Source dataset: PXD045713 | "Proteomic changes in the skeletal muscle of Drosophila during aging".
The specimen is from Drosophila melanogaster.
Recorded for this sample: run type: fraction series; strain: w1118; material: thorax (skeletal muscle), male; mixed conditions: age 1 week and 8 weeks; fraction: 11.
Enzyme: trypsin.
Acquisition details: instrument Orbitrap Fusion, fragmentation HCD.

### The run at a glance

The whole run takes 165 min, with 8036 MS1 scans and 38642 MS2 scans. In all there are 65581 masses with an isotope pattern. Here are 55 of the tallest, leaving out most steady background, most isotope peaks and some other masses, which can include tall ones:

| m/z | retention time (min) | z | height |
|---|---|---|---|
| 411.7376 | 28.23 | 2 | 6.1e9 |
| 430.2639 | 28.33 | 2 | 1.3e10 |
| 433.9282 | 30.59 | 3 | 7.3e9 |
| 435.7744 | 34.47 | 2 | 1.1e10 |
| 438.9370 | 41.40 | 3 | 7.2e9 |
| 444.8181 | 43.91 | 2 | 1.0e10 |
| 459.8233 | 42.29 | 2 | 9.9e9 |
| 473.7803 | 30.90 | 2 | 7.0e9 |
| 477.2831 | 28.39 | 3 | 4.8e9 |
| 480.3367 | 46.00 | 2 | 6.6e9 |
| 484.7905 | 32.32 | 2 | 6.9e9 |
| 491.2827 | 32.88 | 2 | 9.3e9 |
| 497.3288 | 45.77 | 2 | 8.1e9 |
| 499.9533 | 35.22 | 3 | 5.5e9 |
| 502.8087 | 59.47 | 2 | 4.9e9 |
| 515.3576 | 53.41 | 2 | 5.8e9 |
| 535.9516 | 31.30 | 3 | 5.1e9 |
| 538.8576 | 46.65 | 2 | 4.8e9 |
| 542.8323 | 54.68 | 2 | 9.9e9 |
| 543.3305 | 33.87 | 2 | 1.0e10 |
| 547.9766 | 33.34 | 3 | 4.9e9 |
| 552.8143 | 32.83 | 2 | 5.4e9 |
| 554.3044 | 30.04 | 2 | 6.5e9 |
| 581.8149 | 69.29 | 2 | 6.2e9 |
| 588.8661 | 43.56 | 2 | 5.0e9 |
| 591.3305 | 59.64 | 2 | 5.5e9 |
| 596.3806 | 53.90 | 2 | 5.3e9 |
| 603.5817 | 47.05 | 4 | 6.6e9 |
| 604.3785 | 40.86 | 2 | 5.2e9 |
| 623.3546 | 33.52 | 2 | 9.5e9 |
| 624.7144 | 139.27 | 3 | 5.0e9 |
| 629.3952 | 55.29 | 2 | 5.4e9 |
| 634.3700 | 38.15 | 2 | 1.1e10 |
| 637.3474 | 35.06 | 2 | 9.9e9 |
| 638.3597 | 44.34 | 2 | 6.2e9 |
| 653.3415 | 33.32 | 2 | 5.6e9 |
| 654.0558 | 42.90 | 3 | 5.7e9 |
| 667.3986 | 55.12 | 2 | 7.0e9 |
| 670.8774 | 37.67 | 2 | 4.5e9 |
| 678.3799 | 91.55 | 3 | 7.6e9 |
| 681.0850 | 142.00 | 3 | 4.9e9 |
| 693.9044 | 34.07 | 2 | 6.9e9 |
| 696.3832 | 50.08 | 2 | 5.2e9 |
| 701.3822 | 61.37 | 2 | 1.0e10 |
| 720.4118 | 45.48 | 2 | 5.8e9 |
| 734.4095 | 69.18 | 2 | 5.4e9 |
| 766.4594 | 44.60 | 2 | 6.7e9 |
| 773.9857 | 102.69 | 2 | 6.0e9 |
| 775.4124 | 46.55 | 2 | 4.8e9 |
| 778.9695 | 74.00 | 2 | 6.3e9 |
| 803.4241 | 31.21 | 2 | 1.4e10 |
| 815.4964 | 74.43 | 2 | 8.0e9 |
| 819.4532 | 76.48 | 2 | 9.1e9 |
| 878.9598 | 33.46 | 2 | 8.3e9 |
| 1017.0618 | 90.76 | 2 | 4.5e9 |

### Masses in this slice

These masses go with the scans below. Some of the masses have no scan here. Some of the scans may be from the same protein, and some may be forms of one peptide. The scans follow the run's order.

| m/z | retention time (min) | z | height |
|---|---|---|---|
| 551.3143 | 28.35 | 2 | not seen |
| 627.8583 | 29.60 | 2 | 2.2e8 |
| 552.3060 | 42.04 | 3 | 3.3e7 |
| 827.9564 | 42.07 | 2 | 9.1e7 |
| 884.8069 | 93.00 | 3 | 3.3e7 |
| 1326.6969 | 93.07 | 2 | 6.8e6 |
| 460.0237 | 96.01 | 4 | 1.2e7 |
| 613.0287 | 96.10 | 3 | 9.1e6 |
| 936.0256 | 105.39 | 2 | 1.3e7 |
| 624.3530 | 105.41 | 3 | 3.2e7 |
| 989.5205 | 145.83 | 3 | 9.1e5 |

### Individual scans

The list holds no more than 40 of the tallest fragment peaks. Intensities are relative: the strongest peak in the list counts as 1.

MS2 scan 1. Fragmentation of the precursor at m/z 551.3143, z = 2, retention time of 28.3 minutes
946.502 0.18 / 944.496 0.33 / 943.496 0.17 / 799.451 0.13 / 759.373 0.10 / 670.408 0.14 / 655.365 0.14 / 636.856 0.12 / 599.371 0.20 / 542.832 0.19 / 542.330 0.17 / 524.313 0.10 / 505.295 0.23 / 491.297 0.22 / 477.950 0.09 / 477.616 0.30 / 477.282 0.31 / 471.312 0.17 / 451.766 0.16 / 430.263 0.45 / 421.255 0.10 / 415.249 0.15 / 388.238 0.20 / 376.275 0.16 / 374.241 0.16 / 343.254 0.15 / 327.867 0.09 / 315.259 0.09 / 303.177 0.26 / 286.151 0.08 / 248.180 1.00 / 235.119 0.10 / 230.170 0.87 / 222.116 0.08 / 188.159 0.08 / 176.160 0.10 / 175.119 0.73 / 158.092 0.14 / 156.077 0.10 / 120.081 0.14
Candidate: (tmt)-IQQAEQR
Reliability: secure
Other possibilities: nothing close
Source protein: SD18375p (Polr2M, Q8MQV7)
Assigned peaks:
intact tag 230.170
y1 175.119
y2 303.177
b3 599.371
b2 471.312
b1 343.254
y1-NH3 158.092
b4 670.408
b5 799.451
y6 759.373
a1 315.259
y2-NH3 286.151

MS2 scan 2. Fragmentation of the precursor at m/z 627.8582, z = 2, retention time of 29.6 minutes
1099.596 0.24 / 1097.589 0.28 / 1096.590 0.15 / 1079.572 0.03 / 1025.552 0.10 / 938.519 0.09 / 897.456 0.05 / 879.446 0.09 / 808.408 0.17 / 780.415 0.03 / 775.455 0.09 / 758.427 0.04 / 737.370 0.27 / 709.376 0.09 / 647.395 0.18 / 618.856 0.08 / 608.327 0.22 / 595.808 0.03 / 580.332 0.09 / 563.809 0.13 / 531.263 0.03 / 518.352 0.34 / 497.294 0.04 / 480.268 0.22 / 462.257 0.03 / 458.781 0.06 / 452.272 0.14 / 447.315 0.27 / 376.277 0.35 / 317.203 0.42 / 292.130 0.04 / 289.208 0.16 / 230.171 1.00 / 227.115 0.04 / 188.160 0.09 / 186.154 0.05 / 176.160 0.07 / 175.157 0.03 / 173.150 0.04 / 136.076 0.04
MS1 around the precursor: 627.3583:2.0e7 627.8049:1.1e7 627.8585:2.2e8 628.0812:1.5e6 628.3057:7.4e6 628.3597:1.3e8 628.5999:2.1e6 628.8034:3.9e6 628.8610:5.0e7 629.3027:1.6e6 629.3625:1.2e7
Candidate: (tmt)-SYQEAAK(tmt)
Reliability: secure
Other possibilities: nothing close
Source protein: Dipeptidase B, isoform A (Dip-B, Q9VFQ9)
Assigned peaks:
intact tag 230.171
b1 317.203
y1 376.277
y3 518.352
b4 737.370
y2 447.315
b3 608.327
b2 480.268
y4 647.395
b5 808.408
a1 289.208
a2 452.272
a4 709.376
b6 879.446
y5 775.455
y6 938.519
a3 580.332
precursor-H2O++ 618.856
y5-NH3 758.427
imm Y 136.076
internal YQ 292.130
b2-H2O 462.257
a5 780.415

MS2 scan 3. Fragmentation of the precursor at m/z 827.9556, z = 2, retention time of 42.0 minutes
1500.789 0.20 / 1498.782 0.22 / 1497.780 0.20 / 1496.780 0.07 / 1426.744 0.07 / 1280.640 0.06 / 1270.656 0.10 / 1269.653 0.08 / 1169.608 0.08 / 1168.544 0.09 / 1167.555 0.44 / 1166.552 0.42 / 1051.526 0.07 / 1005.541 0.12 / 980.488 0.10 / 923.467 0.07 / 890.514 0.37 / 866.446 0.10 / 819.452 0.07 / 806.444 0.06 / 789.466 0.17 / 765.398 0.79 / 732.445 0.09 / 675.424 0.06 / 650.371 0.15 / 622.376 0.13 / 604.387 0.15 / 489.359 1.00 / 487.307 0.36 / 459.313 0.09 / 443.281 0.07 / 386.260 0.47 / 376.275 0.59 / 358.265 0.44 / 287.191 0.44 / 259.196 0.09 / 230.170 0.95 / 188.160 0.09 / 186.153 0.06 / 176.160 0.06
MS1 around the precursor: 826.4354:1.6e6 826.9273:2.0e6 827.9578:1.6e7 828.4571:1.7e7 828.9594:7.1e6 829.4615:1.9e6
Candidate: (tmt)-GVTYDTGGADIK(tmt)
Reliability: secure
Other possibilities: nothing close
Source protein: Dipeptidase B, isoform A (Dip-B, Q9VFQ9)
Assigned peaks:
y2 489.359
intact tag 230.170
b5 765.398
y1 376.275
b2 386.260
b10 isotope 1167.555
a2 358.265
b1 287.191
b10 1166.552
y7 890.514
b3 487.307
y6 789.466
y3 604.387
b4 650.371
a4 622.376
y8 1005.541
b6 866.446
y10 isotope 1270.656
b8 980.488
a1 259.196
a3 459.313
y5 732.445
y10 1269.653
b7 923.467
b9 1051.526
y4 675.424

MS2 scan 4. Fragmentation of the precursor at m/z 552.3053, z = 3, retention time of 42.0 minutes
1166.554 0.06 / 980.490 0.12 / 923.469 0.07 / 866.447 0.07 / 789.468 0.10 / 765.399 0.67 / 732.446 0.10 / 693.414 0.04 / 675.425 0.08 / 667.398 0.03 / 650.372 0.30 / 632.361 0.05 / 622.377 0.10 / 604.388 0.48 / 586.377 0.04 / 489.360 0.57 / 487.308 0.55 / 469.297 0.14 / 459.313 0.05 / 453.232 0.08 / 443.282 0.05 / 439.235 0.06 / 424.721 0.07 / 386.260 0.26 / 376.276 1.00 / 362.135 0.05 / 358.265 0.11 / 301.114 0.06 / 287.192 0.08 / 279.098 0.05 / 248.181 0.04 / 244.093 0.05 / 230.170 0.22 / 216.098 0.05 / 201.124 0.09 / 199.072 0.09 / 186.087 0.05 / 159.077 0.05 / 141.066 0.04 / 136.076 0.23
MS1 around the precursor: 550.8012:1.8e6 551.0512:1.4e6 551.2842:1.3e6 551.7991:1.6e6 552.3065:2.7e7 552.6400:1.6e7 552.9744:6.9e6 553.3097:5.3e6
Same neutral mass as scan 3, in a different charge state and at about the same time. Shared peaks include scan 3's b8, b10, y1, y2, y3, y4, y5 and y6.
Candidate: (tmt)-GVTYDTGGADIK(tmt)
Reliability: secure
Other possibilities: nothing close
Source protein: Dipeptidase B, isoform A (Dip-B, Q9VFQ9)
Assigned peaks:
y1 376.276
b5 765.399
y2 489.360
b3 487.308
y3 604.388
b4 650.372
b2 386.260
imm Y 136.076
intact tag 230.170
b3-H2O 469.297
b8 980.490
a2 358.265
y5 732.446
y6 789.468
a4 622.377
internal VT 201.124
y4 675.425
b1 287.192
b7 923.469
b6 866.447
b10 1166.554
internal GGAD 301.114
internal GAD 244.093
internal TG 159.077
internal YD 279.098
a3 459.313
internal TGG 216.098
b4-H2O 632.361
internal GGA 186.087
internal TG-H2O 141.066
y3-H2O 586.377

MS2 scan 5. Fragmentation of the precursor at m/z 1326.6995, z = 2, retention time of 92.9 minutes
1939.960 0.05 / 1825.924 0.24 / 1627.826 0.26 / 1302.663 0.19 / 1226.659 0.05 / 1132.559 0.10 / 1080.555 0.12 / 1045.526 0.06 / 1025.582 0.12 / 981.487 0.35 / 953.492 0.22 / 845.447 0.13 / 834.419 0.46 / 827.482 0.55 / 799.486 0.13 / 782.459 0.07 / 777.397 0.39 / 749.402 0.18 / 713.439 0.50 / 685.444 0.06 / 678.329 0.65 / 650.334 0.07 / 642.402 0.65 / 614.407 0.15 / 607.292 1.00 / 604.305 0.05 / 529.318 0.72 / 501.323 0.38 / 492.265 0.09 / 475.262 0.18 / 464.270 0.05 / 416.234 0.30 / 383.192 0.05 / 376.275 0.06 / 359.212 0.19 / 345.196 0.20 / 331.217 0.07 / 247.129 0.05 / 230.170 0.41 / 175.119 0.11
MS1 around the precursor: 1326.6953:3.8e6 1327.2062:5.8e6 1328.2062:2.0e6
Candidate: (tmt)-EGLLANPTPVEGLSAEQIESVNR
Reliability: secure
Other possibilities: nothing close
Source protein: Dynein heavy chain, cytoplasmic (Dhc64C, P37276)
Assigned peaks:
b3 529.318
b4 642.402
b6 827.482
b5 713.439
intact tag 230.170
a3 501.323
b2 416.234
y15 1627.826
y17 1825.924
y12 1302.663
b1 359.212
y4 475.262
a4 614.407
a6 799.486
y7 845.447
b8 1025.582
y1 175.119
y10 1132.559
a1 331.217
a5 685.444
y9 1045.526
internal PVEG 383.192
y18 1939.960
y5 604.305

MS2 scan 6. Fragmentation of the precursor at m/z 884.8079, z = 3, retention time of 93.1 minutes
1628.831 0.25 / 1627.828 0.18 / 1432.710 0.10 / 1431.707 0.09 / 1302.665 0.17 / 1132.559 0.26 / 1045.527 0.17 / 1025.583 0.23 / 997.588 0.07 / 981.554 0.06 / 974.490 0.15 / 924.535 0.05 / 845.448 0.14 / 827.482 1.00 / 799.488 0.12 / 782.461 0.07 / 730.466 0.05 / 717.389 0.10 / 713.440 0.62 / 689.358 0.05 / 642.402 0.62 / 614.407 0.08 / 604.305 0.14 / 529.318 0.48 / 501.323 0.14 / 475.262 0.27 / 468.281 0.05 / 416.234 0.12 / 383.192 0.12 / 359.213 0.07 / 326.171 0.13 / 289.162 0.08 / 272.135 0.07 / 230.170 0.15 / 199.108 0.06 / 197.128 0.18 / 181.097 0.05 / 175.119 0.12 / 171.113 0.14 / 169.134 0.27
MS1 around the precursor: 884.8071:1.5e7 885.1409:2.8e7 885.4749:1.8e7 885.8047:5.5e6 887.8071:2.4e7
Same neutral mass as scan 5, in a different charge state and at about the same time. The peaks in common include that scan's y1, y4, y5, y7, y9, y10, y12 and y15.
Candidate: (tmt)-EGLLANPTPVEGLSAEQIESVNR
Reliability: secure
Other possibilities: nothing close
Source protein: Dynein heavy chain, cytoplasmic (Dhc64C, P37276)
Assigned peaks:
b6 827.482
b5 713.440
b4 642.402
b3 529.318
y4 475.262
internal PV-CO 169.134
y10 1132.559
y15 isotope 1628.831
b8 1025.583
y15 1627.828
internal PV 197.128
y9 1045.527
y12 1302.665
y8 974.490
intact tag 230.170
internal GL 171.113
a3 501.323
y7 845.448
y5 604.305
internal PVE 326.171
a6 799.488
internal PVEG 383.192
b2 416.234
y1 175.119
y6 717.389
y13 isotope 1432.710
y13 1431.707
a4 614.407
y2 289.162
y2-NH3 272.135
b1 359.213
a8 997.588
internal PT 199.108
internal PT-H2O 181.097
b7 924.535

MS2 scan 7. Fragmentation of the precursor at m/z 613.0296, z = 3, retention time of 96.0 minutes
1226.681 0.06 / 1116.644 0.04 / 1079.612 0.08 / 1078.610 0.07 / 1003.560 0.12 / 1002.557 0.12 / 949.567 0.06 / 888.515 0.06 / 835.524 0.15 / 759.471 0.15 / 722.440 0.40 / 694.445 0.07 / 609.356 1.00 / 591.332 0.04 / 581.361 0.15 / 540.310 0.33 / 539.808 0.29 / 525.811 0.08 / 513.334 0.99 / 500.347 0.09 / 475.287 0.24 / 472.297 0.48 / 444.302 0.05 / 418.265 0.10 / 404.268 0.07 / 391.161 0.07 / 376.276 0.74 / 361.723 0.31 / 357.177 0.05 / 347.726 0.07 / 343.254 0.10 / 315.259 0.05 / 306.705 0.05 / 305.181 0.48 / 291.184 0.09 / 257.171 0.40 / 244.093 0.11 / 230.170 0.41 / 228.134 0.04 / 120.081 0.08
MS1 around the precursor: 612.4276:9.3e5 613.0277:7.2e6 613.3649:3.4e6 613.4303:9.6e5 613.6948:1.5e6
Candidate: (tmt)-LEHLINEFVHK(tmt)
Reliability: secure
Other possibilities: nothing close
Source protein: Dynein heavy chain, cytoplasmic (Dhc64C, P37276)
Assigned peaks:
b3 609.356
y2 513.334
y1 376.276
b3++ 305.181
b2 472.297
intact tag 230.170
b4 722.440
y2++ 257.171
b7++ isotope 540.310
b4++ 361.723
b7++ 539.808
b6++ 475.287
b5 835.524
y4 759.471
a3 581.361
y6 isotope 1003.560
y6 1002.557
internal NE 244.093
b5++ 418.265
b1 343.254
imm F 120.081
b7 isotope 1079.612
b7 1078.610
a4 694.445
internal NEF 391.161
y5 888.515
b6 949.567
a2 444.302
y3++ 306.705
internal INE 357.177
a1 315.259
internal IN 228.134

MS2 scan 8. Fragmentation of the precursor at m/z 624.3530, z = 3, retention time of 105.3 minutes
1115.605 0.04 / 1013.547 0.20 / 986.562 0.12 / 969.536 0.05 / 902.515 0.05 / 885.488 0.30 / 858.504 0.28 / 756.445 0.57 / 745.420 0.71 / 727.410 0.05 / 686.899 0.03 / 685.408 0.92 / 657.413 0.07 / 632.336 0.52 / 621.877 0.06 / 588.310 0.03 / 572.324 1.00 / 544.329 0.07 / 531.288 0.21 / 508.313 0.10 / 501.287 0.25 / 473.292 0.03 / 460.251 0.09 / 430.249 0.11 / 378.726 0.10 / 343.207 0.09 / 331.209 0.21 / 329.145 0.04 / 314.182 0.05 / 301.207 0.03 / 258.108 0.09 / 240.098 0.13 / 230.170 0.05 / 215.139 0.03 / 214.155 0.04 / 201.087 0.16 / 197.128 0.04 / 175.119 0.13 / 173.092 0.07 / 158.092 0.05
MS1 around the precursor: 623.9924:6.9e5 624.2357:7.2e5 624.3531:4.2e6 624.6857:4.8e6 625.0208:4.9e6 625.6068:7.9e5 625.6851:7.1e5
Candidate: (tmt)-AEAALAEQILTAEGVR
Reliability: secure
Other possibilities: nothing close
Source protein: Uncharacterized protein, isoform D (CG15655, Q9W2L7)
Assigned peaks:
b4 572.324
b5 685.408
y7 745.420
b6 756.445
y6 632.336
b7 885.488
y8 858.504
b3 501.287
y3 331.209
y5 531.288
b8 1013.547
internal EA 201.087
y1 175.119
internal EQ-H2O 240.098
y9 986.562
b2 430.249
y4 460.251
internal EQ 258.108
a4 544.329
a5 657.413
internal TA 173.092
y9-NH3 969.536
intact tag 230.170
y3-NH3 314.182
y7-H2O 727.410
y1-NH3 158.092
y10 1115.605
internal AEQ 329.145
internal LT-H2O 197.128
a3 473.292
b1 301.207
internal LT 215.139

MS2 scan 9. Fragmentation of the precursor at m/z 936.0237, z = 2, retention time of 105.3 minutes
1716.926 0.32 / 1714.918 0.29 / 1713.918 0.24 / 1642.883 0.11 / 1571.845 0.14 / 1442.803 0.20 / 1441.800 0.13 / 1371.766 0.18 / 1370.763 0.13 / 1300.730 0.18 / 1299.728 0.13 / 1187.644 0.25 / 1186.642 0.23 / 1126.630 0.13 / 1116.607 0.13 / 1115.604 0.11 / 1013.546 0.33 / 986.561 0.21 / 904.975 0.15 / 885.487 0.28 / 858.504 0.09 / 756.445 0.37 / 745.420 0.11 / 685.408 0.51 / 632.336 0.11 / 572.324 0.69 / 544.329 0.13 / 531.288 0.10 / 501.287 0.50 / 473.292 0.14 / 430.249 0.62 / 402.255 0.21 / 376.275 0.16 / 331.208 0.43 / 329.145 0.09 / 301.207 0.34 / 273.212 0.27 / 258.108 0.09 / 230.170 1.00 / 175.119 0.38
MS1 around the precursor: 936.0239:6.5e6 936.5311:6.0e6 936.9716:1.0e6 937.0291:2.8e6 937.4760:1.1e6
The same neutral mass as scan 8, in a different charge state and at about the same time. Shared peaks include scan 8's y1, y3, y5, y6, y7, y8, y9 and y10.
Candidate: (tmt)-AEAALAEQILTAEGVR
Reliability: secure
Other possibilities: nothing close
Source protein: Uncharacterized protein, isoform D (CG15655, Q9W2L7)
Assigned peaks:
intact tag 230.170
b4 572.324
b2 430.249
b5 685.408
b3 501.287
y3 331.208
y1 175.119
b6 756.445
b1 301.207
b8 1013.546
b7 885.487
a1 273.212
y11 isotope 1187.644
y11 1186.642
a2 402.255
y9 986.561
y14 isotope 1442.803
y12 isotope 1300.730
y13 isotope 1371.766
a3 473.292
a4 544.329
y14 1441.800
y10 isotope 1116.607
y13 1370.763
b9 1126.630
y12 1299.728
y7 745.420
y10 1115.604
y6 632.336
y5 531.288
internal EQ 258.108
y8 858.504
internal AEQ 329.145

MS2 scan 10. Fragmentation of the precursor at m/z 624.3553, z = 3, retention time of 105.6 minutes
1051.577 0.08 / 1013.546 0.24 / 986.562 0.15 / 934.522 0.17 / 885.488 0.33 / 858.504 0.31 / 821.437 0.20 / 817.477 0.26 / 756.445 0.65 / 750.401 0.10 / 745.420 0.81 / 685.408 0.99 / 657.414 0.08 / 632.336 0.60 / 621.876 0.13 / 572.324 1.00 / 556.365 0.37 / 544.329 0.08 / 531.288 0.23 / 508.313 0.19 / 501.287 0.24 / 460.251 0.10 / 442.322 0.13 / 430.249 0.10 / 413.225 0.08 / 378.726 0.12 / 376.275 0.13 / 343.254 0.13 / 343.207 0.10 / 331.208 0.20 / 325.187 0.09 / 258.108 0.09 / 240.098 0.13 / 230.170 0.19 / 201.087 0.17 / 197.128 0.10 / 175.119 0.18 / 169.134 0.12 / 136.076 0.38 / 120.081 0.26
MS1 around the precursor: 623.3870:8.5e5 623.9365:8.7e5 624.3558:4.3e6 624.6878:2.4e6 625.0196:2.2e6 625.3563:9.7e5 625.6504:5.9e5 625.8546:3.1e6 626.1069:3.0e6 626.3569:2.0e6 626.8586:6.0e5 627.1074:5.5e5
The same precursor as scan 8 and at about the same time. Recurring here: that scan's y1, y3, y4, y5, y6, y7, y8 and y9.
Candidate: (tmt)-AEAALAEQILTAEGVR
Reliability: secure
Other possibilities: nothing close
Source protein: Uncharacterized protein, isoform D (CG15655, Q9W2L7)
Assigned peaks:
b4 572.324
b5 685.408
y7 745.420
b6 756.445
y6 632.336
b7 885.488
y8 858.504
b3 501.287
b8 1013.546
y5 531.288
y3 331.208
intact tag 230.170
y1 175.119
internal EA 201.087
y9 986.562
internal EQ-H2O 240.098
y4 460.251
b2 430.249
internal EQ 258.108
a5 657.414
a4 544.329

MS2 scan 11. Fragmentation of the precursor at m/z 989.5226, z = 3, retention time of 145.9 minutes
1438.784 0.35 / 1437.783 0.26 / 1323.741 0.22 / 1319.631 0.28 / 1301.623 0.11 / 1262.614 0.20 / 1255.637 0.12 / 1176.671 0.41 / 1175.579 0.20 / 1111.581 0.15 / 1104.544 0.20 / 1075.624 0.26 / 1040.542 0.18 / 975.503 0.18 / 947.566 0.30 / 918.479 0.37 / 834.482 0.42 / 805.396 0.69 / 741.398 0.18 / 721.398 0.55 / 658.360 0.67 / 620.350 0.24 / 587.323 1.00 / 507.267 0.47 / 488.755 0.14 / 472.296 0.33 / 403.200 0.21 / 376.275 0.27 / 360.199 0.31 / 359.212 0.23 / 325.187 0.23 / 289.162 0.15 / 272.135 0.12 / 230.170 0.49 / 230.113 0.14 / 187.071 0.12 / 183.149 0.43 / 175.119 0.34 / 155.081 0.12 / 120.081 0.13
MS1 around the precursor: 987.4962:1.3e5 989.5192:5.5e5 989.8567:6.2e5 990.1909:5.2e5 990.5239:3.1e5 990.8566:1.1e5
Candidate: (tmt)-ELDAM(ox)LGEASGPINFTQLLTLFANR
Reliability: secure
Other possibilities: nothing close
Source protein: Myosin regulatory light chain 2 (Mlc2, P18432)
Assigned peaks:
b3 587.323
b5 805.396
b4 658.360
y6 721.398
intact tag 230.170
y4 507.267
y7 834.482
y10 1176.671
b6 918.479
y12 isotope 1438.784
y1 175.119
b2 472.296
y3 360.199
y8 947.566
b11 1319.631
y9 1075.624
y12 1437.783
y5 620.350
internal PIN 325.187
b1 359.212
y11 1323.741
b8 1104.544
b10 1262.614
b9 1175.579
b8-CH4SO 1040.542
b7 975.503
b5-CH4SO 741.398
b9-CH4SO 1111.581
y2 289.162
internal TQ 230.113
imm F 120.081
internal GP 155.081
internal DA 187.071
y2-NH3 272.135
b11-CH4SO 1255.637
b11-H2O 1301.623

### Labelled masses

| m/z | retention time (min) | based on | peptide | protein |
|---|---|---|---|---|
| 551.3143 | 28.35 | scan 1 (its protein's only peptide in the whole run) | (tmt)-IQQAEQR | Polr2M (rests on one peptide) |
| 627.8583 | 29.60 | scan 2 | (tmt)-SYQEAAK(tmt) | Dip-B |
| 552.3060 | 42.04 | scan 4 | (tmt)-GVTYDTGGADIK(tmt) | Dip-B |
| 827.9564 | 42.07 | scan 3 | (tmt)-GVTYDTGGADIK(tmt) | Dip-B |
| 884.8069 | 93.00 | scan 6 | (tmt)-EGLLANPTPVEGLSAEQIESVNR | Dhc64C |
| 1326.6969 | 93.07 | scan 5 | (tmt)-EGLLANPTPVEGLSAEQIESVNR | Dhc64C |
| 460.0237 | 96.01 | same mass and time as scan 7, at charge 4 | (tmt)-LEHLINEFVHK(tmt) | Dhc64C |
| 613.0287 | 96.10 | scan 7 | (tmt)-LEHLINEFVHK(tmt) | Dhc64C |
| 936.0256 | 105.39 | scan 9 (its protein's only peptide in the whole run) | (tmt)-AEAALAEQILTAEGVR | Uncharacterized protein, isoform D (Q9W2L7) (rests on one peptide) |
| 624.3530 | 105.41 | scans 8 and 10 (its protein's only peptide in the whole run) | (tmt)-AEAALAEQILTAEGVR | Uncharacterized protein, isoform D (Q9W2L7) (rests on one peptide) |
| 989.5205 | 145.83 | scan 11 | (tmt)-ELDAM(ox)LGEASGPINFTQLLTLFANR | Mlc2 |

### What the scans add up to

- Scans 2, 3 and 4: 2 peptides of Dipeptidase B, isoform A (Dip-B, Q9VFQ9). These scans cover residues 83-89 and 257-268 of its 508 residues.
- Scans 5, 6 and 7: 2 peptides of Dynein heavy chain, cytoplasmic (Dhc64C, P37276). These scans cover residues 1797-1807 and 3898-3920 of its 4639 residues.